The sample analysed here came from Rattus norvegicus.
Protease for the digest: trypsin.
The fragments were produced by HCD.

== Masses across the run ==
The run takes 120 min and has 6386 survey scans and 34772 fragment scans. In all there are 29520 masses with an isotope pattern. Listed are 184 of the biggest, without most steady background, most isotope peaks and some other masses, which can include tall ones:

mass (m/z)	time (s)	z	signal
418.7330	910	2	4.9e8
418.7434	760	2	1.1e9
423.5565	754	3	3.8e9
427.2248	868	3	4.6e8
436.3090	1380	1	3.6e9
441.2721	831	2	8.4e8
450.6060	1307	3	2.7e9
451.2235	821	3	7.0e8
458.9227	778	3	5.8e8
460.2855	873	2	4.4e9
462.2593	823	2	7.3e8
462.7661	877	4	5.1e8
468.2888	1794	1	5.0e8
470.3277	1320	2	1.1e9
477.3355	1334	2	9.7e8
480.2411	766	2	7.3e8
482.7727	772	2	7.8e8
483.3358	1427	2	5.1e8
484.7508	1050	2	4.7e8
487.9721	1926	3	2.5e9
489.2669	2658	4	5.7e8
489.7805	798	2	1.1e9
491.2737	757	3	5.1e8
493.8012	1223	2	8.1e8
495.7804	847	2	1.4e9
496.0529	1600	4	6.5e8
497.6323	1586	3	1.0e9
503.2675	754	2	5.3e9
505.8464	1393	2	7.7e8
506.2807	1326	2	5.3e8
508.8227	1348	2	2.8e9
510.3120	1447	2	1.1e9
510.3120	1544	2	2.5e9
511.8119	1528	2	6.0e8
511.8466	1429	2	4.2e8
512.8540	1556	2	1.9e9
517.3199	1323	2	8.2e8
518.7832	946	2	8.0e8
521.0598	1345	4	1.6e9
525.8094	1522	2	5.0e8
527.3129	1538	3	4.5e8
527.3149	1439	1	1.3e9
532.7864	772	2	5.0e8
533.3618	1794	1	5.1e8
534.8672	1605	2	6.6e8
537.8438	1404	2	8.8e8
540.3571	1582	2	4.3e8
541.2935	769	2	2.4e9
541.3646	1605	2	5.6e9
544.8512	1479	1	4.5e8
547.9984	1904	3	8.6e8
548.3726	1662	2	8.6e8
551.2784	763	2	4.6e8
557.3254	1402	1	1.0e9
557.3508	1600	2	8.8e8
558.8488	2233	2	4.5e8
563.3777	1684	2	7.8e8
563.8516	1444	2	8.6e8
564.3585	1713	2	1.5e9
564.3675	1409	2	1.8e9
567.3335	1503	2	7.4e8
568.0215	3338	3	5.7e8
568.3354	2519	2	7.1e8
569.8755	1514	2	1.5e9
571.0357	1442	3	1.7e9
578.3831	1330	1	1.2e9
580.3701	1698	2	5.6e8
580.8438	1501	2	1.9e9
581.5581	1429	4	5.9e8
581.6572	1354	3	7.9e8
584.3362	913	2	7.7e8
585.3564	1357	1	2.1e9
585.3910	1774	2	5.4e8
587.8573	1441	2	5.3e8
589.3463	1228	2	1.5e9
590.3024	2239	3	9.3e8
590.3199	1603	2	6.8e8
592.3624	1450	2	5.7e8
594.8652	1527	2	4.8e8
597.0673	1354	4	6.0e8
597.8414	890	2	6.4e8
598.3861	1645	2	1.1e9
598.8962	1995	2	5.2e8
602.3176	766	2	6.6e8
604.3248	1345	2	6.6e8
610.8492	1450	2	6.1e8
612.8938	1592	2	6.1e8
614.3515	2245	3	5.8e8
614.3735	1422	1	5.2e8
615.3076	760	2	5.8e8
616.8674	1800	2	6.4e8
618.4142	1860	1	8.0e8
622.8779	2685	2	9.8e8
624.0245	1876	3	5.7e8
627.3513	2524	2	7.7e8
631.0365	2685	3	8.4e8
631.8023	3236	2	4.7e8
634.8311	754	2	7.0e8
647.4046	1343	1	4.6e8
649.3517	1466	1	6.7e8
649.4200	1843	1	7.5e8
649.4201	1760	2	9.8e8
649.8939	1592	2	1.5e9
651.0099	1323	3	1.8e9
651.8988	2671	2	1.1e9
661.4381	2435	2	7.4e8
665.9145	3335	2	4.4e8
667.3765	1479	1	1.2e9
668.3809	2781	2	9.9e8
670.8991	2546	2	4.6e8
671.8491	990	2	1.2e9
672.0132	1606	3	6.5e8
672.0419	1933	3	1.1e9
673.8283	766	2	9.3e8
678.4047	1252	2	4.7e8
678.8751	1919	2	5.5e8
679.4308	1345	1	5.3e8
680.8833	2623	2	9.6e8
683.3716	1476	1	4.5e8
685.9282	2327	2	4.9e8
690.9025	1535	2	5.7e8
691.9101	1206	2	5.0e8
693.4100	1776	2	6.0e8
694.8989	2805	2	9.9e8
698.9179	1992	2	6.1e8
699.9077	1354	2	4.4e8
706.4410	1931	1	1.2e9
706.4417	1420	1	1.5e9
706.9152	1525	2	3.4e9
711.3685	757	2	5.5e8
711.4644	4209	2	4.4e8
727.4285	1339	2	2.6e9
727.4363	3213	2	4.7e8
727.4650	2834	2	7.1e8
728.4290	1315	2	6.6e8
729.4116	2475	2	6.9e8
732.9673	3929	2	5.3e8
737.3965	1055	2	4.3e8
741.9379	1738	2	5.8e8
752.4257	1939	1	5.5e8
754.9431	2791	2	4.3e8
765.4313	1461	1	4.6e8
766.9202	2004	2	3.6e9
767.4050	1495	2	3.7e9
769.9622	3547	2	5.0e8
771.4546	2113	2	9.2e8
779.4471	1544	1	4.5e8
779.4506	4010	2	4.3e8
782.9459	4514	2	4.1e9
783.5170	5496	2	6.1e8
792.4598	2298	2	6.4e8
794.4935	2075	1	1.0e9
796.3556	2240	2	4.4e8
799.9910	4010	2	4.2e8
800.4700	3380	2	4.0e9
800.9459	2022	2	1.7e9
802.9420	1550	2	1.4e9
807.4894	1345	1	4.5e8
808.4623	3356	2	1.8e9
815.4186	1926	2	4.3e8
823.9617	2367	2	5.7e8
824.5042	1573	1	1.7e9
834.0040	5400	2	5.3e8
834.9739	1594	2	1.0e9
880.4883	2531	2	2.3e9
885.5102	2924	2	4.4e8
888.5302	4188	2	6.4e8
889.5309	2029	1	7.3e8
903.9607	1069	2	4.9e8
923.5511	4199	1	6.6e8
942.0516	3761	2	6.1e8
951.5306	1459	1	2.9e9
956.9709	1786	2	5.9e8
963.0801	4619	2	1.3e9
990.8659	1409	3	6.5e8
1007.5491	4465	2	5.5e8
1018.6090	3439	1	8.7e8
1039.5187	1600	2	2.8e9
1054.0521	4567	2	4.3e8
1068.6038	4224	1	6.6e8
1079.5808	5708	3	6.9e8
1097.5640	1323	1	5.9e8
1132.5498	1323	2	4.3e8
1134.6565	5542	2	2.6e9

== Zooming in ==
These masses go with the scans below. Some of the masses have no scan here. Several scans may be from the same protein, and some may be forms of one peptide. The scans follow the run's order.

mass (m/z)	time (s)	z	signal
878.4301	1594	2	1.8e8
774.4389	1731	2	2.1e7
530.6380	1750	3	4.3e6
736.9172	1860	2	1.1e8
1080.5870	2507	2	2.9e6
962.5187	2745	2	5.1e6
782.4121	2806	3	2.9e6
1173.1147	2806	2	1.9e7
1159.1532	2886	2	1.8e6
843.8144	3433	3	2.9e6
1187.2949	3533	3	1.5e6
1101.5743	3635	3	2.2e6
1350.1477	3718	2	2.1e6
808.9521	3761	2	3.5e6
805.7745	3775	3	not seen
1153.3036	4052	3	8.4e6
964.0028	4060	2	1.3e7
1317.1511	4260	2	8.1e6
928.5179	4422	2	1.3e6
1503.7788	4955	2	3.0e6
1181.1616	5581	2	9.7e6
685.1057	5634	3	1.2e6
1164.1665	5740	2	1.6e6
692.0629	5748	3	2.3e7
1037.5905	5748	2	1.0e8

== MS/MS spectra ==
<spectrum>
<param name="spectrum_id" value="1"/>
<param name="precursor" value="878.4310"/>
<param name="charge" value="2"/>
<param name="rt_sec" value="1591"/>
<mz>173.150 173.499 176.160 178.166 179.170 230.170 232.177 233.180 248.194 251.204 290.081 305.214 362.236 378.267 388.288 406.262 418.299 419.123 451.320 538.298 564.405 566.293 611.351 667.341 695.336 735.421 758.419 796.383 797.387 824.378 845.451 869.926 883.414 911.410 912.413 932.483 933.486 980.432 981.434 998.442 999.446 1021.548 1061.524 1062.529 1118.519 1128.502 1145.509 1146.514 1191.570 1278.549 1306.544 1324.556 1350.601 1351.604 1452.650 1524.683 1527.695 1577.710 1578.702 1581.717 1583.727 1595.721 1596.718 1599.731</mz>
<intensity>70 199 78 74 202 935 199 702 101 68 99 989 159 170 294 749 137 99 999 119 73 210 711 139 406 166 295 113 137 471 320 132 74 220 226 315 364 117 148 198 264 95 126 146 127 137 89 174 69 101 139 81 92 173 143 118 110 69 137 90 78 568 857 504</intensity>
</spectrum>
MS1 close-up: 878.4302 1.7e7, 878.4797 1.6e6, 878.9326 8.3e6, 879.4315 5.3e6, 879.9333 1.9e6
Leading candidate: [+304.2071]-TC[+57.0215]EESSFC[+57.0215]K[+304.2071]
Confidence: 99%
Protein: Glucosidase II alpha subunit (Ganab, D3ZAN3)
Fragment matches: 451.320 y1 | 611.351 y2 | 758.419 y3 | 845.451 y4 | 932.483 y5 | 1061.524 y6 | 1350.601 y8 | 406.262 b1 | 566.293 b2 | 695.336 b3 | 824.378 b4 | 911.410 b5 | 998.442 b6 | 1145.509 b7 | 980.432 b6-H2O | 378.267 a1 | 538.298 a2 | 667.341 a3 | 796.383 a4 | 883.414 a5 | 869.926 p-NH3^2+ | 419.123 int(C[+57.0215]EE) | 305.214 tag ion | 912.413 b5 13C | 933.486 y5 13C | 1062.529 y6 13C

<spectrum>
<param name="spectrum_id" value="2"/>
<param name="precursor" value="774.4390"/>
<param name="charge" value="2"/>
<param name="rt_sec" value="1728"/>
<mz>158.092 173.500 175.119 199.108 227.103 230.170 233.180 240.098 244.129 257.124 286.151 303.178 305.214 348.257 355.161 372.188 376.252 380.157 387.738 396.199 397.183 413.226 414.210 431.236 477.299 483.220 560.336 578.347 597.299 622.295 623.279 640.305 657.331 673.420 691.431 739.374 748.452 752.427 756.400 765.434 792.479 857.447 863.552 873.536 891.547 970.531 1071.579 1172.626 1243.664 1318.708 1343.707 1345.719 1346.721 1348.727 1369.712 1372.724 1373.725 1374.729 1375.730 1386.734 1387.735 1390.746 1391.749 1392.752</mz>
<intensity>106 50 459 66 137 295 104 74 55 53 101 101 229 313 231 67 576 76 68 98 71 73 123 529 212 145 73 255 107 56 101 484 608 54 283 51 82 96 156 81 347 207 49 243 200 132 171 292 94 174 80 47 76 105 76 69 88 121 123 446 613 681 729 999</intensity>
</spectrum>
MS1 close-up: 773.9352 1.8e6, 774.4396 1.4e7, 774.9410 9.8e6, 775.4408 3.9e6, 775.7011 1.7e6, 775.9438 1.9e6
Leading candidate: [+304.2071]-ATTLTVPEQQR
Confidence: 99%
Protein: Regulating synaptic membrane exocytosis protein 1 (Rims1, Q9JIR4)
Fragment matches: 175.119 y1 | 303.178 y2 | 431.236 y3 | 657.331 y5 | 756.400 y6 | 857.447 y7 | 970.531 y8 | 1071.579 y9 | 1172.626 y10 | 376.252 b1 | 477.299 b2 | 578.347 b3 | 691.431 b4 | 792.479 b5 | 891.547 b6 | 158.092 y1-NH3 | 286.151 y2-NH3 | 413.226 y3-H2O | 414.210 y3-NH3 | 640.305 y5-NH3 | 739.374 y6-NH3 | 560.336 b3-H2O | 673.420 b4-H2O | 873.536 b6-H2O | 348.257 a1 | 863.552 a6 | 765.434 p-H2O^2+ | 199.108 int(PE-CO) | 227.103 int(PE) | 257.124 int(QQ) | 355.161 int(PEQ) | 483.220 int(PEQQ) | 305.214 tag ion

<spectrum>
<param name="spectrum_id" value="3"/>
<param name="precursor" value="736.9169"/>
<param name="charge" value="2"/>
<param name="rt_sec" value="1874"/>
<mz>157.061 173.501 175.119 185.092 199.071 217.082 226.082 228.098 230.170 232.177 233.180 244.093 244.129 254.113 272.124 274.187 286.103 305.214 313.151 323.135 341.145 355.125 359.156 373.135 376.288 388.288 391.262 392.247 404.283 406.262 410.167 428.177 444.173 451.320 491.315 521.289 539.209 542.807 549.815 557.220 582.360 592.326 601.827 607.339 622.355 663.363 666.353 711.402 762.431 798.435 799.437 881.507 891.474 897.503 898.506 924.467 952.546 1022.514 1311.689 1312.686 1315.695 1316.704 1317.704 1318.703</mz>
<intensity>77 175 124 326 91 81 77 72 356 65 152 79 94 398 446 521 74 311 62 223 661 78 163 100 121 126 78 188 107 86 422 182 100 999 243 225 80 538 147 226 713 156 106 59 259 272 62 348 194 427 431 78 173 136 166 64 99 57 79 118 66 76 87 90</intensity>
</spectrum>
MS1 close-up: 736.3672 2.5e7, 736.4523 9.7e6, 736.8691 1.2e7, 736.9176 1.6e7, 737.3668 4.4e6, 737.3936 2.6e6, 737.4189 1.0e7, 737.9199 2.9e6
Leading candidate: [+304.2071]-TDAAVEMK[+304.2071]
Confidence: 99%
Protein: Drebrin (Dbn1, Q07266)
Fragment matches: 451.320 y1 | 582.360 y2 | 711.402 y3 | 881.507 y5 | 952.546 y6 | 406.262 b1 | 521.289 b2 | 592.326 b3 | 663.363 b4 | 762.431 b5 | 891.474 b6 | 1022.514 b7 | 305.214 tag ion

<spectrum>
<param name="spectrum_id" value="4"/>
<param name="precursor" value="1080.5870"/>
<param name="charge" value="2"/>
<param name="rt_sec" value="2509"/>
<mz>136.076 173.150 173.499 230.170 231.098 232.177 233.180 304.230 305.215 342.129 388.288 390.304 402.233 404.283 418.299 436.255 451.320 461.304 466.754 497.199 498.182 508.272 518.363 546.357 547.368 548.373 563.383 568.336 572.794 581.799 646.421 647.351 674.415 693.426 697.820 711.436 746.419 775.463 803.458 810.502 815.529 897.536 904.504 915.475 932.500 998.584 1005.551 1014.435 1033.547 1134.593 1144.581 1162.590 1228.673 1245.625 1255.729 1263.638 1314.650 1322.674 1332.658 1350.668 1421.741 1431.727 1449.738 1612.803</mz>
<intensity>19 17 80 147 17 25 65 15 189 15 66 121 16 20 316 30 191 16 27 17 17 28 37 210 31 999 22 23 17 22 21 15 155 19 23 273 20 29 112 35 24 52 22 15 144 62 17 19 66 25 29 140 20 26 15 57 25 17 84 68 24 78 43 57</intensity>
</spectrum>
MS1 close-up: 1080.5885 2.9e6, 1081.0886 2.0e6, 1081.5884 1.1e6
Leading candidate: [+304.2071]-LQQEETETSVYPK[+304.2071]
Confidence: 99%
Protein: Death-inducer obliterator 1 (Dido1, A0A8I5ZXE0)
Fragment matches: 451.320 y1 | 548.373 y2 | 711.436 y3 | 810.502 y4 | 897.536 y5 | 998.584 y6 | 1228.673 y8 | 418.299 b1 | 546.357 b2 | 674.415 b3 | 803.458 b4 | 932.500 b5 | 1033.547 b6 | 1162.590 b7 | 1263.638 b8 | 1350.668 b9 | 1449.738 b10 | 1612.803 b11 | 693.426 y3-H2O | 915.475 b5-NH3 | 1144.581 b7-H2O | 1245.625 b8-H2O | 1332.658 b9-H2O | 1431.727 b10-H2O | 390.304 a1 | 518.363 a2 | 646.421 a3 | 775.463 a4 | 904.504 a5 | 1005.551 a6 | 1134.593 a7 | 1322.674 a9 | 1421.741 a10 | 231.098 int(ET) | 136.076 imm Y | 305.215 tag ion

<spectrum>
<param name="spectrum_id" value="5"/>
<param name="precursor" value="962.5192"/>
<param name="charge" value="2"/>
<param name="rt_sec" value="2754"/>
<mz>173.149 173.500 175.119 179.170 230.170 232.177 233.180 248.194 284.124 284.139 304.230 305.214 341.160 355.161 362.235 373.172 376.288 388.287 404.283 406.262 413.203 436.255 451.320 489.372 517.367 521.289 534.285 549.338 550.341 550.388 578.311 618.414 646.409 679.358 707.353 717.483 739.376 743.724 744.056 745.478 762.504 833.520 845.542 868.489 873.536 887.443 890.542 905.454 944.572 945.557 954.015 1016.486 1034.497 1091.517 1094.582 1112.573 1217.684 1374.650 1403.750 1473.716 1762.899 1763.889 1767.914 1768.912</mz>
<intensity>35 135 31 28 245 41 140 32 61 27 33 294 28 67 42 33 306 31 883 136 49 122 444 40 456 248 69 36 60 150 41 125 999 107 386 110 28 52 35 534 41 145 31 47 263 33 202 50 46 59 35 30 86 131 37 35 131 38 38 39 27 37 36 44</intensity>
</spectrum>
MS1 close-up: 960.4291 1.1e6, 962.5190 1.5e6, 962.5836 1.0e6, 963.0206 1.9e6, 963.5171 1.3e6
Leading candidate: [+304.2071]-TDGEPTEGPWVK[+304.2071]
Confidence: 99%
Protein: IQ motif containing GTPase activating protein 2 (Iqgap2, A0A8I6AM38)
Fragment matches: 451.320 y1 | 550.388 y2 | 833.520 y4 | 890.542 y5 | 1217.684 y8 | 1403.750 y10 | 406.262 b1 | 521.289 b2 | 578.311 b3 | 707.353 b4 | 905.454 b6 | 1034.497 b7 | 1091.517 b8 | 1374.650 b10 | 1473.716 b11 | 887.443 b6-H2O | 1016.486 b7-H2O | 679.358 a4 | 284.124 int(GEP) | 341.160 int(GPW) | 305.214 tag ion

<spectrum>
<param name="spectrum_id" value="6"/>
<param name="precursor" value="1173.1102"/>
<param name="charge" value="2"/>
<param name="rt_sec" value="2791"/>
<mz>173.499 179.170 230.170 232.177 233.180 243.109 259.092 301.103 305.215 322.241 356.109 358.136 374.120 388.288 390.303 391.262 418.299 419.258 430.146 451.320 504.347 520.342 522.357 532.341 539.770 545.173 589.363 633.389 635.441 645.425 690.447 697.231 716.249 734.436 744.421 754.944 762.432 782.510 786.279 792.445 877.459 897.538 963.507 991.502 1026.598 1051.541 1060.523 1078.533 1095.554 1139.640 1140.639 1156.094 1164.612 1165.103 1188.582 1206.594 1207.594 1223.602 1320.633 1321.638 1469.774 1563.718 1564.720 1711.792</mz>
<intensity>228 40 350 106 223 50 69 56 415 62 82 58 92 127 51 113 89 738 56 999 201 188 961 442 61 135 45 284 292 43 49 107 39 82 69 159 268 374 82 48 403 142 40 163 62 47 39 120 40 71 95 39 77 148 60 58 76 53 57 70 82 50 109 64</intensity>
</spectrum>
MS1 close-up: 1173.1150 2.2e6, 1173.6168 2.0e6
Leading candidate: [+304.2071]-NLTEDNSQNQDFIAK[+304.2071]
Confidence: 99%
Protein: Ataxin-10 (Atxn10, Q9ER24)
Fragment matches: 451.320 y1 | 522.357 y2 | 635.441 y3 | 782.510 y4 | 897.538 y5 | 1139.640 y7 | 419.258 b1 | 532.341 b2 | 633.389 b3 | 762.432 b4 | 877.459 b5 | 991.502 b6 | 1078.533 b7 | 1206.594 b8 | 1320.633 b9 | 1563.718 b11 | 744.421 b4-H2O | 1060.523 b7-H2O | 1188.582 b8-H2O | 391.262 a1 | 504.347 a2 | 734.436 a4 | 963.507 a6 | 1164.612 p-NH3^2+ | 243.109 int(QN) | 358.136 int(NQD) | 305.215 tag ion | 1140.639 y7 13C | 1165.103 p-NH3^2+ 13C | 1207.594 b8 13C | 1321.638 b9 13C

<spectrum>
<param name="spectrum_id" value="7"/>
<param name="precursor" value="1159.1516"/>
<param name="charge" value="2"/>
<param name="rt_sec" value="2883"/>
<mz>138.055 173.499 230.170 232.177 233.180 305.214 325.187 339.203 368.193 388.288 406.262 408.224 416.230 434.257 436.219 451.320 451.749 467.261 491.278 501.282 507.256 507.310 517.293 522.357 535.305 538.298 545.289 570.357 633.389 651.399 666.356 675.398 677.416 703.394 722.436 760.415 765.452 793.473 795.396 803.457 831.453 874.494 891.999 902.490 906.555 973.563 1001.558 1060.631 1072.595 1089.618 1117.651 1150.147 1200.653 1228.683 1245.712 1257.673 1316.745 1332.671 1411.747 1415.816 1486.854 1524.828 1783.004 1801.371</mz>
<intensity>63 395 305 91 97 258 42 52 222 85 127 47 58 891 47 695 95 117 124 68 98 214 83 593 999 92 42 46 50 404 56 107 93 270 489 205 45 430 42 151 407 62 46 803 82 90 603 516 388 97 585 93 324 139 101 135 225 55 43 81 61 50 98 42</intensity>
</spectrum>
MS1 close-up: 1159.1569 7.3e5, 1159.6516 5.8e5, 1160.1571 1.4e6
Leading candidate: [+304.2071]-ETPAGAAVAQGPGLAAEAK[+304.2071]
Confidence: 99%
Protein: Death-inducer obliterator 1 (Dido1, A0A8I5ZXE0)
Fragment matches: 451.320 y1 | 522.357 y2 | 651.399 y3 | 722.436 y4 | 793.473 y5 | 906.555 y6 | 1060.631 y8 | 1117.651 y9 | 1245.712 y10 | 1316.745 y11 | 1415.816 y12 | 1486.854 y13 | 1783.004 y17 | 891.999 y17^2+ | 434.257 b1 | 535.305 b2 | 703.394 b4 | 760.415 b5 | 831.453 b6 | 902.490 b7 | 1001.558 b8 | 1072.595 b9 | 1200.653 b10 | 1257.673 b11 | 1411.747 b13 | 1524.828 b14 | 633.389 y3-H2O | 1228.683 y10-NH3 | 517.293 b2-H2O | 406.262 a1 | 507.310 a2 | 675.398 a4 | 803.457 a6 | 874.494 a7 | 973.563 a8 | 1150.147 p-H2O^2+ | 325.187 int(GPGL) | 339.203 int(PGLA) | 368.193 int(PAGAA) | 467.261 int(PAGAAV) | 305.214 tag ion

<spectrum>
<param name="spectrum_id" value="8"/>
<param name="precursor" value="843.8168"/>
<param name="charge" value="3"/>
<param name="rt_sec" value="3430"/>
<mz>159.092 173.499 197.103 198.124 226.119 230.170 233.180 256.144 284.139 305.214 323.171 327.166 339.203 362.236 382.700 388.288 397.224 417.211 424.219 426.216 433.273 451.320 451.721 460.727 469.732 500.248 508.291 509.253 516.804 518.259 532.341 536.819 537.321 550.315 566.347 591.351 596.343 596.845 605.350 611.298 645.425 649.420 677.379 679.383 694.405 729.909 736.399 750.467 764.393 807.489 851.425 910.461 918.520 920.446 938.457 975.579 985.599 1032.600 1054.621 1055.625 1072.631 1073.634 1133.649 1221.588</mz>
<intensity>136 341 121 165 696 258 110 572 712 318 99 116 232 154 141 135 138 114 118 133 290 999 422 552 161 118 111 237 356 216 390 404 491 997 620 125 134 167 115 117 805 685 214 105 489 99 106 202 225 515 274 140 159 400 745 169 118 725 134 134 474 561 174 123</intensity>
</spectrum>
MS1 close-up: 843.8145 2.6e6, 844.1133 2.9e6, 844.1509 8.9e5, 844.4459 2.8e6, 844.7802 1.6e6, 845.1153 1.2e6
Leading candidate: [+304.2071]-QVLPSGVSHFTPPQTPTK[+304.2071]
Confidence: 99%
Protein: Caskin-1 (Caskin1, Q8VHK2)
Fragment matches: 451.320 y1 | 649.420 y3 | 750.467 y4 | 975.579 y6 | 536.819 y7^2+ | 433.273 b1 | 532.341 b2 | 645.425 b3 | 985.599 b7 | 1072.631 b8 | 605.350 b9^2+ | 1054.621 b8-H2O | 596.343 b9-H2O^2+ | 323.171 int(PPQ) | 327.166 int(PQT) | 424.219 int(TPPQ) | 305.214 tag ion | 537.321 y7^2+ 13C | 596.845 b9-H2O^2+ 13C | 1055.625 b8-H2O 13C | 1073.634 b8 13C

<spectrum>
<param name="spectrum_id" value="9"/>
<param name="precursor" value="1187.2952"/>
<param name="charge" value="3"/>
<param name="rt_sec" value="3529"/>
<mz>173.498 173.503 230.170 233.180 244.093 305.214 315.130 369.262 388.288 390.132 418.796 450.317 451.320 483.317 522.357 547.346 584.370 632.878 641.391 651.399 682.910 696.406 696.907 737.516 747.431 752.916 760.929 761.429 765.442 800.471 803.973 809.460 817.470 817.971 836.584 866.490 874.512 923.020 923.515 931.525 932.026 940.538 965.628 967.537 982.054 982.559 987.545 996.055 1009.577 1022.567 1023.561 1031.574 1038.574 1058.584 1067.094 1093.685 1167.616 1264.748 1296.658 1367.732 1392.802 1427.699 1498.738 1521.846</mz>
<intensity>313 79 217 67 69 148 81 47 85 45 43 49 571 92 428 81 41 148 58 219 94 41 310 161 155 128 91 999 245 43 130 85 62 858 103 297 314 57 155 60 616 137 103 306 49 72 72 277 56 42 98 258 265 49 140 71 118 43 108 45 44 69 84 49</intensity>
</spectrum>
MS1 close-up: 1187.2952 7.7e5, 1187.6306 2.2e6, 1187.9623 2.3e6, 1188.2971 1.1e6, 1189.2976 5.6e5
Leading candidate: [+304.2071]-K[+304.2071]VEQGNQELLDQAAMEEATTNEAK[+304.2071]
Confidence: 99%
Protein: Lipopolysaccharide-responsive and beige-like anchor protein (Lrba, A0A0G2JYR4)
Fragment matches: 451.320 y1 | 522.357 y2 | 651.399 y3 | 765.442 y4 | 866.490 y5 | 967.537 y6 | 1038.574 y7 | 1167.616 y8 | 1296.658 y9 | 1427.699 y10 | 1498.738 y11 | 737.516 b1 | 369.262 b1^2+ | 836.584 b2 | 418.796 b2^2+ | 965.628 b3 | 483.317 b3^2+ | 1093.685 b4 | 547.346 b4^2+ | 1264.748 b6 | 632.878 b6^2+ | 1392.802 b7 | 696.907 b7^2+ | 1521.846 b8 | 761.429 b8^2+ | 817.971 b9^2+ | 874.512 b10^2+ | 932.026 b11^2+ | 996.055 b12^2+ | 1031.574 b13^2+ | 1067.094 b14^2+ | 747.431 y4-H2O | 752.916 b8-NH3^2+ | 809.460 b9-NH3^2+ | 923.020 b11-H2O^2+ | 923.515 b11-NH3^2+ | 987.545 b12-NH3^2+ | 1022.567 b13-H2O^2+ | 1058.584 b14-NH3^2+ | 244.093 int(DQ) | 315.130 int(EQG) | 390.132 int(MEE) | 305.214 tag ion

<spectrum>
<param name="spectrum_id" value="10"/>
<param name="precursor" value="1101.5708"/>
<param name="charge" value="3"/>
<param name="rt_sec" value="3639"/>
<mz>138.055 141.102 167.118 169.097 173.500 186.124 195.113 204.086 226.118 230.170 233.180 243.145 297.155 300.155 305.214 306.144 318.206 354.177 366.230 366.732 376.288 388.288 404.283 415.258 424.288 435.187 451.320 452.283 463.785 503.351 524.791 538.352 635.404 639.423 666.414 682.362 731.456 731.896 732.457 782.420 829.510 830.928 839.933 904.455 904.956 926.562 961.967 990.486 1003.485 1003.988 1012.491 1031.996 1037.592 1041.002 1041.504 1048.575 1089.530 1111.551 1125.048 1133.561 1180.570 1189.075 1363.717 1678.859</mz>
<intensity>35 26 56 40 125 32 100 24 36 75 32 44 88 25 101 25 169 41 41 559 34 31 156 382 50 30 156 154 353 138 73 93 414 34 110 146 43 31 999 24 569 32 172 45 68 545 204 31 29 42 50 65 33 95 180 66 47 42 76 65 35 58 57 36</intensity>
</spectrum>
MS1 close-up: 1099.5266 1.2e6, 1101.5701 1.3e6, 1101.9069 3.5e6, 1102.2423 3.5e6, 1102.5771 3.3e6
Leading candidate: [+304.2071]-FPVREDLSDVTDEDTGPAQPPPPSK[+304.2071]
Confidence: 99%
Protein: Rab-like protein 6 (Rabl6, A6JT87)
Fragment matches: 451.320 y1 | 538.352 y2 | 635.404 y3 | 318.206 y3^2+ | 732.457 y4 | 366.732 y4^2+ | 829.510 y5 | 415.258 y5^2+ | 926.562 y6 | 463.785 y6^2+ | 452.283 b1 | 1048.575 b6 | 524.791 b6^2+ | 1363.717 b9 | 682.362 b9^2+ | 731.896 b10^2+ | 782.420 b11^2+ | 1678.859 b12 | 839.933 b12^2+ | 904.455 b13^2+ | 961.967 b14^2+ | 1012.491 b15^2+ | 1041.002 b16^2+ | 1089.530 b17^2+ | 1125.048 b18^2+ | 1189.075 b19^2+ | 1037.592 y7-NH3 | 830.928 b12-H2O^2+ | 1003.485 b15-H2O^2+ | 1031.996 b16-H2O^2+ | 1180.570 b19-NH3^2+ | 424.288 a1 | 141.102 int(PA-CO) | 167.118 int(PP-CO) | 169.097 int(PA) | 195.113 int(PP) | 226.118 int(QP) | 297.155 int(PAQ) | 354.177 int(GPAQ) | 305.214 tag ion | 904.956 b13^2+ 13C | 1003.988 b15-H2O^2+ 13C | 1041.504 b16^2+ 13C

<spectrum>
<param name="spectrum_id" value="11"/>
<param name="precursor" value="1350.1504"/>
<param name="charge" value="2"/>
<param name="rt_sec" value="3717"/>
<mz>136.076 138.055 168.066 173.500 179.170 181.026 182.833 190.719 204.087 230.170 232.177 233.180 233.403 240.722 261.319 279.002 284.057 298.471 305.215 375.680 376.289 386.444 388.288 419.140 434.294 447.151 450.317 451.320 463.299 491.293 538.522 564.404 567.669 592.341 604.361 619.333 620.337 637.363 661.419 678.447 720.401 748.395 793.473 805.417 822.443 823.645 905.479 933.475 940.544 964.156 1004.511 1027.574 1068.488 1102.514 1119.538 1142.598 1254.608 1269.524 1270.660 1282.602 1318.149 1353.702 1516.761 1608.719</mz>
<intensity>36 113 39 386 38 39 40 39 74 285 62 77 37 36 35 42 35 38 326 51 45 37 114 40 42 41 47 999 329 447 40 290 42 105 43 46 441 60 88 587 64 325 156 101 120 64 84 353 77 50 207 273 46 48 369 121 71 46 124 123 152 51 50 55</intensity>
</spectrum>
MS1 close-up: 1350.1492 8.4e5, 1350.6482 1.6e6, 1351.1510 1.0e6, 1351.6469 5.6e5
Leading candidate: [+304.2071]-WEQGQADYM[+15.9949]GADSFDNIK[+304.2071]
Confidence: 99%
Protein: Glycogenin-1 (Gyg1, O08730)
Fragment matches: 451.320 y1 | 564.404 y2 | 678.447 y3 | 793.473 y4 | 940.544 y5 | 1027.574 y6 | 1142.598 y7 | 1270.660 y9 | 491.293 b1 | 620.337 b2 | 748.395 b3 | 805.417 b4 | 933.475 b5 | 1004.511 b6 | 1119.538 b7 | 1282.602 b8 | 434.294 y1-NH3 | 661.419 y3-NH3 | 1353.702 y10-CH4SO | 1516.761 y11-CH4SO | 1102.514 b7-NH3 | 1608.719 b12-CH4SO | 463.299 a1 | 592.341 a2 | 720.401 a3 | 905.479 a5 | 1254.608 a8 | 1318.149 p-CH4SO^2+ | 136.076 imm Y | 305.215 tag ion

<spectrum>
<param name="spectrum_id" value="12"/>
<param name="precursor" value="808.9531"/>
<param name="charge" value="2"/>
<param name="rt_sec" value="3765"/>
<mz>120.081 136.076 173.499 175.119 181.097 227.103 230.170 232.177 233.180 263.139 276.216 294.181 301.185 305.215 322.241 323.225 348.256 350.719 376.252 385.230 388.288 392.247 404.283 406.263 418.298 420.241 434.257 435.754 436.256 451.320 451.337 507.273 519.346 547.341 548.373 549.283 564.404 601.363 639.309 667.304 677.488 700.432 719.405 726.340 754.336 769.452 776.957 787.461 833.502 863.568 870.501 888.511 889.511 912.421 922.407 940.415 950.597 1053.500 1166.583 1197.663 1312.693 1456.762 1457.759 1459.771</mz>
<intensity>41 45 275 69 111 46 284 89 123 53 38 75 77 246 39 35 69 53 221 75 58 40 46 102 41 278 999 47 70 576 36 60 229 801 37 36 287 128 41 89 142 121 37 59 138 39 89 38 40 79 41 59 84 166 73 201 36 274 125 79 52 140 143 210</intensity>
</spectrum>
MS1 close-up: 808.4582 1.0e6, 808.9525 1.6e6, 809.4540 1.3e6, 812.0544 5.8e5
Leading candidate: [+304.2071]-DSC[+57.0215]SWLLK[+304.2071]
Confidence: 99%
Protein: Interferon-induced GTP-binding protein Mx2 (Mx2, P18589) (or a close relative)
Fragment matches: 451.320 y1 | 564.404 y2 | 677.488 y3 | 863.568 y4 | 950.597 y5 | 1197.663 y7 | 420.241 b1 | 507.273 b2 | 667.304 b3 | 754.336 b4 | 940.415 b5 | 1053.500 b6 | 1166.583 b7 | 922.407 b5-H2O | 392.247 a1 | 639.309 a3 | 726.340 a4 | 912.421 a5 | 305.215 tag ion

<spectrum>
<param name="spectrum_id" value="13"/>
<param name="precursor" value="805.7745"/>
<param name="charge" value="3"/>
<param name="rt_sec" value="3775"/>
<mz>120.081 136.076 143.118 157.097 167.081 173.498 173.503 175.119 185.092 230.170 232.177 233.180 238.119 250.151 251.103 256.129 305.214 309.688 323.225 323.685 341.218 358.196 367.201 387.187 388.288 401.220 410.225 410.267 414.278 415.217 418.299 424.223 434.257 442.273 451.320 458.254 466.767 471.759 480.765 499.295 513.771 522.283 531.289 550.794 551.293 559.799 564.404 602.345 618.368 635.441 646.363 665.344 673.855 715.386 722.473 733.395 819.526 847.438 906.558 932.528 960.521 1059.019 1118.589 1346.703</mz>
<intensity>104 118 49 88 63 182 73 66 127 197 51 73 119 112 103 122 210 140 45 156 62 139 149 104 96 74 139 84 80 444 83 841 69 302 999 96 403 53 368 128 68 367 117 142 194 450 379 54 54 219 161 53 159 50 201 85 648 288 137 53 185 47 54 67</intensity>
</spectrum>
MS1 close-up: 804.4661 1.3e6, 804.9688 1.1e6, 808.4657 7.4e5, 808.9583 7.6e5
Leading candidate: [+304.2071]-HGFSNITGIDYSPSAIK[+304.2071]
Confidence: 99%
Protein: EEF1A lysine methyltransferase 2 (Eef1akmt2, A0A8I5ZLB6)
Fragment matches: 451.320 y1 | 564.404 y2 | 635.441 y3 | 722.473 y4 | 819.526 y5 | 410.267 y5^2+ | 906.558 y6 | 442.273 b1 | 499.295 b2 | 250.151 b2^2+ | 646.363 b3 | 323.685 b3^2+ | 733.395 b4 | 367.201 b4^2+ | 847.438 b5 | 424.223 b5^2+ | 960.521 b6 | 480.765 b6^2+ | 531.289 b7^2+ | 1118.589 b8 | 559.799 b8^2+ | 1346.703 b10 | 673.855 b10^2+ | 715.386 b4-H2O | 358.196 b4-H2O^2+ | 415.217 b5-H2O^2+ | 471.759 b6-H2O^2+ | 522.283 b7-H2O^2+ | 550.794 b8-H2O^2+ | 665.344 b10-NH3^2+ | 414.278 a1 | 618.368 a3 | 932.528 a6 | 157.097 int(SP-CO) | 167.081 int(SP-H2O) | 185.092 int(SP) | 238.119 int(PSA-H2O) | 251.103 int(YS) | 256.129 int(PSA) | 387.187 int(TGID) | 120.081 imm F | 136.076 imm Y | 305.214 tag ion | 551.293 b8-H2O^2+ 13C

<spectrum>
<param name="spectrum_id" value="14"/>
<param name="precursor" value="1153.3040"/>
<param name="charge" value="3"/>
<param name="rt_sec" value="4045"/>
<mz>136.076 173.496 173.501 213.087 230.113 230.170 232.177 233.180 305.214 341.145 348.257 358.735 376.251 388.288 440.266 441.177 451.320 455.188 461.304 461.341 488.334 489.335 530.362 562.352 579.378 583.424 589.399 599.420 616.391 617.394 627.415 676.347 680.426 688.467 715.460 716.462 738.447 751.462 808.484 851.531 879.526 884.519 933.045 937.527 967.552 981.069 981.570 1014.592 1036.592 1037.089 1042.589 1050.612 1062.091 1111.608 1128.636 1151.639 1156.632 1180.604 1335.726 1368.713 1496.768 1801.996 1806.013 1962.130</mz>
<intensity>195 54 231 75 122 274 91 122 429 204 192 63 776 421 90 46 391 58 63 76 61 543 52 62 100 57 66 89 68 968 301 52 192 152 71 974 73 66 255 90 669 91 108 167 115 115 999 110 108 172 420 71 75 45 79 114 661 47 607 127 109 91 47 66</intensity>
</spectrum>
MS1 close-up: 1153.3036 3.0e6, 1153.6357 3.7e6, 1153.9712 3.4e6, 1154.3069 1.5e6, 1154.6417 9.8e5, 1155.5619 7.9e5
Leading candidate: [+304.2071]-AIQVYYNPDQPPK[+304.2071]PGMIEGATQK[+304.2071]
Confidence: 99%
Protein: Fibrinogen gamma chain (Fgg, P02680)
Fragment matches: 451.320 y1 | 579.378 y2 | 680.426 y3 | 751.462 y4 | 808.484 y5 | 937.527 y6 | 1050.612 y7 | 1335.726 y10 | 884.519 y11^2+ | 933.045 y12^2+ | 1962.130 y13 | 981.570 y13^2+ | 1151.639 y16^2+ | 376.251 b1 | 489.335 b2 | 617.394 b3 | 716.462 b4 | 879.526 b5 | 1042.589 b6 | 1156.632 b7 | 1368.713 b9 | 1496.768 b10 | 1062.091 b13^2+ | 562.352 y2-NH3 | 1036.592 y14-H2O^2+ | 1037.089 y14-NH3^2+ | 348.257 a1 | 461.341 a2 | 589.399 a3 | 688.467 a4 | 851.531 a5 | 1014.592 a6 | 1128.636 a7 | 213.087 int(PD) | 230.113 int(TQ) | 341.145 int(PDQ) | 441.177 int(YYN) | 455.188 int(NPDQ) | 530.362 int(PK[+304.2071]) | 627.415 int(PPK[+304.2071]) | 967.552 int(PDQPPK[+304.2071]) | 136.076 imm Y | 305.214 tag ion

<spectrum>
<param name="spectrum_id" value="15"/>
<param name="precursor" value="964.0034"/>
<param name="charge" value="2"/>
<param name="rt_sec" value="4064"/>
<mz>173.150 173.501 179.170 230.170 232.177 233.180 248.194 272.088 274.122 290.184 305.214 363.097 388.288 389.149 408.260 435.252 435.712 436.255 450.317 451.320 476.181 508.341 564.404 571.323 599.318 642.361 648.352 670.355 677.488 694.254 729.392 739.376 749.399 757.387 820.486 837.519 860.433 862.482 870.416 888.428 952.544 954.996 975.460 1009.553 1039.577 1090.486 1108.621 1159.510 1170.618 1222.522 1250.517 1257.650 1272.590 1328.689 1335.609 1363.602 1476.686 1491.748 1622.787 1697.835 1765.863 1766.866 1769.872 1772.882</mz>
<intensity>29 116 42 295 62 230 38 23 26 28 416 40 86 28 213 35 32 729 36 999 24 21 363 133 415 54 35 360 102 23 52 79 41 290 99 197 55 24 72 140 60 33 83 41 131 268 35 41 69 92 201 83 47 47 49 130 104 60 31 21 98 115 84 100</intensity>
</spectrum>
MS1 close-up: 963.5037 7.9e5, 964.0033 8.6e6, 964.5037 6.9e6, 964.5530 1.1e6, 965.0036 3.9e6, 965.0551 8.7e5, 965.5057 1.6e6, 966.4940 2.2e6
Leading candidate: [+304.2071]-MYASMSDC[+57.0215]LIK[+304.2071]
Confidence: 99%
Protein: Mitochondrial glutamate carrier 1 (Slc25a22, A0A0G2K5L2)
Fragment matches: 451.320 y1 | 564.404 y2 | 677.488 y3 | 837.519 y4 | 952.544 y5 | 1039.577 y6 | 1170.618 y7 | 1257.650 y8 | 1328.689 y9 | 1491.748 y10 | 436.255 b1 | 599.318 b2 | 670.355 b3 | 757.387 b4 | 888.428 b5 | 975.460 b6 | 1090.486 b7 | 1250.517 b8 | 1363.602 b9 | 1476.686 b10 | 820.486 y4-NH3 | 739.376 b4-H2O | 870.416 b5-H2O | 408.260 a1 | 571.323 a2 | 642.361 a3 | 729.392 a4 | 860.433 a5 | 1222.522 a8 | 1335.609 a9 | 954.996 p-H2O^2+ | 274.122 int(C[+57.0215]L) | 363.097 int(SDC[+57.0215]) | 389.149 int(DC[+57.0215]L) | 476.181 int(SDC[+57.0215]L) | 305.214 tag ion

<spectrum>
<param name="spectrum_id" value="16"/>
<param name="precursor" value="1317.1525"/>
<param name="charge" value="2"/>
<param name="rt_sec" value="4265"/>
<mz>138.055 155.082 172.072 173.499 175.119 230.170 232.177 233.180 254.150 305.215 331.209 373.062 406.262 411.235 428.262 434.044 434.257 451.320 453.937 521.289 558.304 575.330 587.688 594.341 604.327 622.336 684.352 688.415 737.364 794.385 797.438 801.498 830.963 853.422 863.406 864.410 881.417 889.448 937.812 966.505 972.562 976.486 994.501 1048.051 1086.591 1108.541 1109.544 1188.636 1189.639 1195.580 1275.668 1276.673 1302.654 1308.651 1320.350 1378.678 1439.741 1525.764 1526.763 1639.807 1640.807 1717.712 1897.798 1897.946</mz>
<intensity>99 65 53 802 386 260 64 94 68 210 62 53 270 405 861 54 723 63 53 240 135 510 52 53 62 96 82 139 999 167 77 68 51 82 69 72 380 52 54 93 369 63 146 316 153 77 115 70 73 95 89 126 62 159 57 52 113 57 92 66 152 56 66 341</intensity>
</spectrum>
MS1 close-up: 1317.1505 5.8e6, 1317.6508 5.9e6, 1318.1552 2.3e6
Leading candidate: [+304.2071]-ESTDGSINSYSSEGNLIFPGVR
Confidence: 99%
Protein: Regulating synaptic membrane exocytosis protein 1 (Rims1, Q9JIR4)
Fragment matches: 175.119 y1 | 331.209 y3 | 428.262 y4 | 575.330 y5 | 688.415 y6 | 801.498 y7 | 972.562 y9 | 1188.636 y11 | 1275.668 y12 | 1525.764 y14 | 1639.807 y15 | 434.257 b1 | 521.289 b2 | 622.336 b3 | 737.364 b4 | 794.385 b5 | 881.417 b6 | 994.501 b7 | 1108.541 b8 | 1195.580 b9 | 411.235 y4-NH3 | 558.304 y5-NH3 | 604.327 b3-H2O | 863.406 b6-H2O | 976.486 b7-H2O | 406.262 a1 | 594.341 a3 | 853.422 a6 | 966.505 a7 | 1308.651 p-NH3^2+ | 155.082 int(PG) | 172.072 int(GN) | 254.150 int(PGV) | 305.215 tag ion | 864.410 b6-H2O 13C | 1189.639 y11 13C | 1276.673 y12 13C | 1526.763 y14 13C

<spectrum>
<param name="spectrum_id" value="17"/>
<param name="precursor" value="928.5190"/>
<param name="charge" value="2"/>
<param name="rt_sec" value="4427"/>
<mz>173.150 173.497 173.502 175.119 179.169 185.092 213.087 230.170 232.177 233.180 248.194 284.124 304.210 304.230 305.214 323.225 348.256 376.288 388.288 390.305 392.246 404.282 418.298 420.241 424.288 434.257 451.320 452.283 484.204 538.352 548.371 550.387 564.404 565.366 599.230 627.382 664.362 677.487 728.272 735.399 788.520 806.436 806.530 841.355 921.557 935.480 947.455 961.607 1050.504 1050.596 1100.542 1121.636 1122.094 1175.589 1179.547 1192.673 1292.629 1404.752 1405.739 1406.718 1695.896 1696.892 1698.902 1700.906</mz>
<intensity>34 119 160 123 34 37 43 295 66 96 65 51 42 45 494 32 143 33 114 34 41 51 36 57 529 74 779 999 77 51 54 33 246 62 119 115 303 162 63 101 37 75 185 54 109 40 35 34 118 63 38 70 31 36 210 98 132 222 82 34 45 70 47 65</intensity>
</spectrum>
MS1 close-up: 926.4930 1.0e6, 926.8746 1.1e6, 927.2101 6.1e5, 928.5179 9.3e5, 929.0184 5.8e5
Leading candidate: [+304.2071]-FPDAAEDELLK[+304.2071]
Confidence: 99%
Protein: IQ motif containing GTPase activating protein 1 (Iqgap1, A0A8I6AJK7)
Fragment matches: 451.320 y1 | 564.404 y2 | 677.487 y3 | 806.530 y4 | 921.557 y5 | 1050.596 y6 | 1121.636 y7 | 1192.673 y8 | 1404.752 y10 | 452.283 b1 | 664.362 b3 | 735.399 b4 | 806.436 b5 | 935.480 b6 | 1050.504 b7 | 1179.547 b8 | 1292.629 b9 | 788.520 y4-H2O | 424.288 a1 | 185.092 int(PD-CO) | 213.087 int(PD) | 284.124 int(PDA) | 484.204 int(PDAAE) | 599.230 int(PDAAED) | 305.214 tag ion

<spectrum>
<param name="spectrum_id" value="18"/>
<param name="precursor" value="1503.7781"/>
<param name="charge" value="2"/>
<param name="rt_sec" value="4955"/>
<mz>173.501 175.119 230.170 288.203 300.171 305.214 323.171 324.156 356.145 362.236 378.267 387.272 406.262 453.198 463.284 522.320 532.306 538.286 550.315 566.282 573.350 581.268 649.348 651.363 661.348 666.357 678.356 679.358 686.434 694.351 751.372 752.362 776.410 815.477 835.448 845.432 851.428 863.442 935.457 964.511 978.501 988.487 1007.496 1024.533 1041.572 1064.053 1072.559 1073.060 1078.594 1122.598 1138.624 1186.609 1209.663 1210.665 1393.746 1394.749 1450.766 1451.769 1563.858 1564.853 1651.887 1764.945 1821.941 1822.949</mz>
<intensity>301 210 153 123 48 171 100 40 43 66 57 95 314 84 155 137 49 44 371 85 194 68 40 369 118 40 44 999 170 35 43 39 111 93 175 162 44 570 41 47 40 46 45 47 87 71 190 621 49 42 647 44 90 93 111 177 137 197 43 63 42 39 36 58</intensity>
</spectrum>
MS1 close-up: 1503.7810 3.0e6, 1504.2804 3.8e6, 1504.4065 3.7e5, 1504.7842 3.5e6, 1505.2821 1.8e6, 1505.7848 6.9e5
Leading candidate: [+304.2071]-TGSEPSPPQGGGSLGPSAPPEEIWVLR
Confidence: 99%
Protein: Caskin-1 (Caskin1, Q8VHK2)
Fragment matches: 175.119 y1 | 288.203 y2 | 387.272 y3 | 573.350 y4 | 686.434 y5 | 815.477 y6 | 1041.572 y8 | 1138.624 y9 | 1209.663 y10 | 1393.746 y12 | 1450.766 y13 | 1563.858 y14 | 1821.941 y18 | 1072.559 y21^2+ | 406.262 b1 | 463.284 b2 | 550.315 b3 | 679.358 b4 | 776.410 b5 | 863.442 b6 | 1064.053 y21-NH3^2+ | 532.306 b3-H2O | 661.348 b4-H2O | 845.432 b6-H2O | 378.267 a1 | 522.320 a3 | 651.363 a4 | 835.448 a6 | 300.171 int(IW) | 323.171 int(PPQ) | 324.156 int(PPE) | 356.145 int(PEE) | 453.198 int(PPEE) | 566.282 int(PPEEI) | 752.362 int(PPEEIW) | 305.214 tag ion | 1210.665 y10 13C | 1394.749 y12 13C | 1451.769 y13 13C | 1564.853 y14 13C | 1822.949 y18 13C

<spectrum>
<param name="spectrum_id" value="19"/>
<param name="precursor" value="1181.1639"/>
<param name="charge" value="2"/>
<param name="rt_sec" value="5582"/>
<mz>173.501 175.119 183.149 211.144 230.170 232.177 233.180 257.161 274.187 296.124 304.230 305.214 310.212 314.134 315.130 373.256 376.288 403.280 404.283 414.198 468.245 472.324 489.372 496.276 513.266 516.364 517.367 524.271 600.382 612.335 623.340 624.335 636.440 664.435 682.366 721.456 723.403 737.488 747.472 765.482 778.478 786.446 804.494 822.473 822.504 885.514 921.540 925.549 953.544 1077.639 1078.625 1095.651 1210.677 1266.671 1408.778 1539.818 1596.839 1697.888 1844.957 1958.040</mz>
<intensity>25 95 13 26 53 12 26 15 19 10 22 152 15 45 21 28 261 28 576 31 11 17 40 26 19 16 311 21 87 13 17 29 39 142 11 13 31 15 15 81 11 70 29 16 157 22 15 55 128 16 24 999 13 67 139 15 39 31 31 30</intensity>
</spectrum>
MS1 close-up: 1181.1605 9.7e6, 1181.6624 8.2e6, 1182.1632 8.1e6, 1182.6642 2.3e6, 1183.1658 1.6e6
Leading candidate: [+304.2071]-VIFTGMPTDPLVGEQVVVR
Confidence: 99%
Protein: SET binding factor 1 (Sbf1, M0RAP5)
Fragment matches: 175.119 y1 | 274.187 y2 | 373.256 y3 | 472.324 y4 | 600.382 y5 | 786.446 y7 | 885.514 y8 | 1095.651 y10 | 1210.677 y11 | 1408.778 y13 | 1539.818 y14 | 1596.839 y15 | 1697.888 y16 | 1844.957 y17 | 1958.040 y18 | 404.283 b1 | 517.367 b2 | 664.435 b3 | 765.482 b4 | 822.504 b5 | 953.544 b6 | 1266.671 b9 | 257.161 y2-NH3 | 1077.639 y10-H2O | 1078.625 y10-NH3 | 747.472 b4-H2O | 804.494 b5-H2O | 376.288 a1 | 489.372 a2 | 636.440 a3 | 737.488 a4 | 925.549 a6 | 183.149 int(PL-CO) | 211.144 int(PL) | 296.124 int(PTD-H2O) | 310.212 int(PLV) | 314.134 int(PTD) | 315.130 int(GEQ) | 414.198 int(VGEQ) | 496.276 int(PLVGE) | 524.271 int(PTDPL) | 623.340 int(PTDPLV) | 624.335 int(PLVGEQ) | 305.214 tag ion

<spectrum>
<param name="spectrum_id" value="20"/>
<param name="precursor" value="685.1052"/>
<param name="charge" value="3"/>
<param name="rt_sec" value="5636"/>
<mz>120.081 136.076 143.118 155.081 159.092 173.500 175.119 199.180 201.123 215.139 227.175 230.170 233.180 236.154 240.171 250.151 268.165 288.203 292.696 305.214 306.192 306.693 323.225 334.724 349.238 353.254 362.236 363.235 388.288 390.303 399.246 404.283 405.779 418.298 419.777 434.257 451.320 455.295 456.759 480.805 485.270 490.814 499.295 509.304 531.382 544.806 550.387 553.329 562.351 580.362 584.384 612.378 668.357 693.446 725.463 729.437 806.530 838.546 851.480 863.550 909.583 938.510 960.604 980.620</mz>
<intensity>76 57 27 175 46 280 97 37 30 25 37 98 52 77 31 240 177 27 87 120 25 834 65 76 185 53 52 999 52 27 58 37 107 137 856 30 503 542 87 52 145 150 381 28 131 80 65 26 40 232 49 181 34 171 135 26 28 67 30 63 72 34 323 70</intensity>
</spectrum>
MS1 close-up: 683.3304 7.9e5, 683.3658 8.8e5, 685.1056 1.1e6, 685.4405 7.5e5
Leading candidate: [+304.2071]-GHLLLAAIPGLLEK[+304.2071]
Confidence: 99%
Protein: TAP binding protein (Tapbp, A0ABK0LGP5)
Fragment matches: 451.320 y1 | 580.362 y2 | 693.446 y3 | 806.530 y4 | 863.550 y5 | 960.604 y6 | 480.805 y6^2+ | 362.236 b1 | 499.295 b2 | 250.151 b2^2+ | 612.378 b3 | 306.693 b3^2+ | 725.463 b4 | 363.235 b4^2+ | 838.546 b5 | 419.777 b5^2+ | 909.583 b6 | 455.295 b6^2+ | 980.620 b7 | 490.814 b7^2+ | 562.351 y2-H2O | 584.384 a3 | 155.081 int(PG) | 199.180 int(LL-CO) | 227.175 int(LL) | 268.165 int(IPG) | 305.214 tag ion

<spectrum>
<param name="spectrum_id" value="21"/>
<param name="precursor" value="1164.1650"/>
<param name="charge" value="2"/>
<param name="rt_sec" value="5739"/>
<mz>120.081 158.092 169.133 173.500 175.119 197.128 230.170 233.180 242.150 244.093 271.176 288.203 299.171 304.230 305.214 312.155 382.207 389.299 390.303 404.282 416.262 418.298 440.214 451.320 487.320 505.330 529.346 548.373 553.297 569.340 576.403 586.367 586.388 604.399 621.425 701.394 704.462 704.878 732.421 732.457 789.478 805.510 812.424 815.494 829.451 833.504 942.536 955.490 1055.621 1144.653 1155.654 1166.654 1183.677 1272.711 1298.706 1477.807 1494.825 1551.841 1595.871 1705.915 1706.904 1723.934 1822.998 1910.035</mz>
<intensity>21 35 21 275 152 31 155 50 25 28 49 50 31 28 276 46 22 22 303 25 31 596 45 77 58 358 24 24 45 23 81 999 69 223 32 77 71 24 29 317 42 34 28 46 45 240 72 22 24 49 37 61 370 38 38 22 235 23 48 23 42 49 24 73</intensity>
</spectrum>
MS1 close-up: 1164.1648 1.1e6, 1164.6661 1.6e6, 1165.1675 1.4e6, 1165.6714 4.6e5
Leading candidate: [+304.2071]-ISVQTPVDQLLQDGLQLR
Confidence: 99%
Protein: SET binding factor 1 (Sbf1, M0RAP5)
Fragment matches: 175.119 y1 | 288.203 y2 | 416.262 y3 | 529.346 y4 | 586.367 y5 | 701.394 y6 | 829.451 y7 | 942.536 y8 | 1055.621 y9 | 1183.677 y10 | 1298.706 y11 | 1494.825 y13 | 1595.871 y14 | 1723.934 y15 | 1822.998 y16 | 1910.035 y17 | 418.298 b1 | 505.330 b2 | 604.399 b3 | 732.457 b4 | 833.504 b5 | 1144.653 b8 | 1272.711 b9 | 158.092 y1-NH3 | 271.176 y2-NH3 | 569.340 y5-NH3 | 812.424 y7-NH3 | 1166.654 y10-NH3 | 1477.807 y13-NH3 | 1705.915 y15-H2O | 1706.904 y15-NH3 | 487.320 b2-H2O | 586.388 b3-H2O | 815.494 b5-H2O | 390.303 a1 | 576.403 a3 | 704.462 a4 | 805.510 a5 | 1155.654 p-NH3^2+ | 169.133 int(PV-CO) | 197.128 int(PV) | 242.150 int(QL) | 244.093 int(DQ) | 299.171 int(GLQ) | 312.155 int(PVD) | 440.214 int(PVDQ) | 553.297 int(PVDQL) | 305.214 tag ion

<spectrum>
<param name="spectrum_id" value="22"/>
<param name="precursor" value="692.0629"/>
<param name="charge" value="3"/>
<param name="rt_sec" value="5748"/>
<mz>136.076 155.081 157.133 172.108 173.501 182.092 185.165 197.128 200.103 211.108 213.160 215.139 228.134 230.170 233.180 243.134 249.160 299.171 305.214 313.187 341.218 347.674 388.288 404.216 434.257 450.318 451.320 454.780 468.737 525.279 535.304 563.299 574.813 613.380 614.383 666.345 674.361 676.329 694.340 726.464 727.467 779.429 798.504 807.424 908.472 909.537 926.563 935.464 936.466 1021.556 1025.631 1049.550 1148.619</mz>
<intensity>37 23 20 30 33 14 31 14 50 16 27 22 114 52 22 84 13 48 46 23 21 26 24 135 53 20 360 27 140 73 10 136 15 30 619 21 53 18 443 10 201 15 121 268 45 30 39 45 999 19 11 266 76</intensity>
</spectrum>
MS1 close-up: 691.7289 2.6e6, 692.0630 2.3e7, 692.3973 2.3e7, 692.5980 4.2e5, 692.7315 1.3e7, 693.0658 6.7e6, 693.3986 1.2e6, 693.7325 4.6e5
Leading candidate: [+304.2071]-EEMLEIVQAIYK[+304.2071]
Confidence: 99%
Protein: Neuron-specific calcium-binding protein hippocalcin (Hpca, P84076)
Fragment matches: 451.320 y1 | 614.383 y2 | 727.467 y3 | 798.504 y4 | 926.563 y5 | 1025.631 y6 | 434.257 b1 | 563.299 b2 | 694.340 b3 | 807.424 b4 | 936.466 b5 | 1049.550 b6 | 1148.619 b7 | 909.537 y5-NH3 | 676.329 b3-H2O | 535.304 a2 | 666.345 a3 | 779.429 a4 | 908.472 a5 | 1021.556 a6 | 172.108 int(QA-CO) | 185.165 int(IV-CO) | 200.103 int(QA) | 213.160 int(IV) | 215.139 int(LE-CO) | 228.134 int(VQ) | 243.134 int(LE) | 299.171 int(VQA) | 313.187 int(QAI) | 341.218 int(IVQ) | 136.076 imm Y | 305.214 tag ion

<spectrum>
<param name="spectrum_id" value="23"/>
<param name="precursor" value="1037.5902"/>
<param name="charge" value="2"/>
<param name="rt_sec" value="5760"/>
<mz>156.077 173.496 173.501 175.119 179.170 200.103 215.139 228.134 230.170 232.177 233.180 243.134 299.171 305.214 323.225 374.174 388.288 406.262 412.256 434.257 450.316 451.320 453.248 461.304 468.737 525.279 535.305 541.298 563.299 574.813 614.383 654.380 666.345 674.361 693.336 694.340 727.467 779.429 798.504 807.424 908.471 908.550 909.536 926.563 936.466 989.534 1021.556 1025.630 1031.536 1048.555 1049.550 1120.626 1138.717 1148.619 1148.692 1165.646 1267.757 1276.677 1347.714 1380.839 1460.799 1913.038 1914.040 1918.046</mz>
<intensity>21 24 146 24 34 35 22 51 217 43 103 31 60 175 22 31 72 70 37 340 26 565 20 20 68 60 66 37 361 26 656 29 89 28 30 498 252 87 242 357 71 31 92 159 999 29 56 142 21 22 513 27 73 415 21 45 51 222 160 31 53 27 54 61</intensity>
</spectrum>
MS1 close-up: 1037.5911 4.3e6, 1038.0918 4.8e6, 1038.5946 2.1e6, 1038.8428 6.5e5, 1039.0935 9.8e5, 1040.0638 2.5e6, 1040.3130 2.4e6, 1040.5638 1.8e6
The same neutral mass as scan 22, in a different charge state and at about the same time. The peaks in common include that scan's b6, b7, y1, y2, y3, y4, y5 and y6.
Leading candidate: [+304.2071]-EEMLEIVQAIYK[+304.2071]
Confidence: 99%
Protein: Neuron-specific calcium-binding protein hippocalcin (Hpca, P84076)
Fragment matches: 451.320 y1 | 614.383 y2 | 727.467 y3 | 798.504 y4 | 926.563 y5 | 1025.630 y6 | 1138.717 y7 | 1267.757 y8 | 1380.839 y9 | 434.257 b1 | 563.299 b2 | 694.340 b3 | 807.424 b4 | 936.466 b5 | 1049.550 b6 | 1148.619 b7 | 1276.677 b8 | 1347.714 b9 | 1460.799 b10 | 909.536 y5-NH3 | 1031.536 b6-H2O | 406.262 a1 | 535.305 a2 | 666.345 a3 | 779.429 a4 | 908.471 a5 | 1021.556 a6 | 1120.626 a7 | 200.103 int(QA) | 215.139 int(LE-CO) | 228.134 int(VQ) | 243.134 int(LE) | 299.171 int(VQA) | 374.174 int(EML) | 412.256 int(IVQA) | 305.214 tag ion

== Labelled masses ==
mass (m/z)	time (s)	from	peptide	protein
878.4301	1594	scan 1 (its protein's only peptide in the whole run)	[+304.2071]-TC[+57.0215]EESSFC[+57.0215]K[+304.2071]	Ganab (rests on one peptide)
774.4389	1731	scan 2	[+304.2071]-ATTLTVPEQQR	Rims1
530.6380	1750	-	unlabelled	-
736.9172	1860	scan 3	[+304.2071]-TDAAVEMK[+304.2071]	Dbn1
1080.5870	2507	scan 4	[+304.2071]-LQQEETETSVYPK[+304.2071]	Dido1
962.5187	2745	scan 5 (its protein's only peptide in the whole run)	[+304.2071]-TDGEPTEGPWVK[+304.2071]	Iqgap2 (rests on one peptide)
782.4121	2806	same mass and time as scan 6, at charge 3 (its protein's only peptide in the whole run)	[+304.2071]-NLTEDNSQNQDFIAK[+304.2071]	Atxn10 (rests on one peptide)
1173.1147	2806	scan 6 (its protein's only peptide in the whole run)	[+304.2071]-NLTEDNSQNQDFIAK[+304.2071]	Atxn10 (rests on one peptide)
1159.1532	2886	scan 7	[+304.2071]-ETPAGAAVAQGPGLAAEAK[+304.2071]	Dido1
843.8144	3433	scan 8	[+304.2071]-QVLPSGVSHFTPPQTPTK[+304.2071]	Caskin1
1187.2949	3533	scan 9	[+304.2071]-K[+304.2071]VEQGNQELLDQAAMEEATTNEAK[+304.2071]	Lrba
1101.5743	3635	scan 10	[+304.2071]-FPVREDLSDVTDEDTGPAQPPPPSK[+304.2071]	Rabl6
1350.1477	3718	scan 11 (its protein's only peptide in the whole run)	[+304.2071]-WEQGQADYM[+15.9949]GADSFDNIK[+304.2071]	Gyg1 (rests on one peptide)
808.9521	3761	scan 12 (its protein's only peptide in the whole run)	[+304.2071]-DSC[+57.0215]SWLLK[+304.2071]	Mx2 (or a close relative) (rests on one peptide)
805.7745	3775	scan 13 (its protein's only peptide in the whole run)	[+304.2071]-HGFSNITGIDYSPSAIK[+304.2071]	Eef1akmt2 (rests on one peptide)
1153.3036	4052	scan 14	[+304.2071]-AIQVYYNPDQPPK[+304.2071]PGMIEGATQK[+304.2071]	Fgg
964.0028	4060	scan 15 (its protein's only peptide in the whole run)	[+304.2071]-MYASMSDC[+57.0215]LIK[+304.2071]	Slc25a22 (rests on one peptide)
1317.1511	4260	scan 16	[+304.2071]-ESTDGSINSYSSEGNLIFPGVR	Rims1
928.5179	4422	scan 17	[+304.2071]-FPDAAEDELLK[+304.2071]	Iqgap1
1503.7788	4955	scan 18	[+304.2071]-TGSEPSPPQGGGSLGPSAPPEEIWVLR	Caskin1
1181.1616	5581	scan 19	[+304.2071]-VIFTGMPTDPLVGEQVVVR	Sbf1
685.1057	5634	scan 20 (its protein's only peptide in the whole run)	[+304.2071]-GHLLLAAIPGLLEK[+304.2071]	Tapbp (rests on one peptide)
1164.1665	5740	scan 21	[+304.2071]-ISVQTPVDQLLQDGLQLR	Sbf1
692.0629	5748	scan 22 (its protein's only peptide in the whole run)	[+304.2071]-EEMLEIVQAIYK[+304.2071]	Hpca (rests on one peptide)
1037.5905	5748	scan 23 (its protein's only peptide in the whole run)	[+304.2071]-EEMLEIVQAIYK[+304.2071]	Hpca (rests on one peptide)

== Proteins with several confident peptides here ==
- Scans 2 and 16: 2 peptides of Regulating synaptic membrane exocytosis protein 1 (Rims1, Q9JIR4). These scans cover residues 949-959 and 1411-1432 of its 1615 residues.
- Scans 4 and 7: 2 peptides of Death-inducer obliterator 1 (Dido1, A0A8I5ZXE0). These scans cover residues 1215-1227 and 1593-1611 of its 2258 residues.
- Scans 8 and 18: 2 peptides of Caskin-1 (Caskin1, Q8VHK2). These scans cover residues 353-379 and 768-785 of its 1430 residues.
- Scans 19 and 21: 2 peptides of SET binding factor 1 (Sbf1, M0RAP5). These scans cover residues 936-954 and 967-984 of its 1893 residues.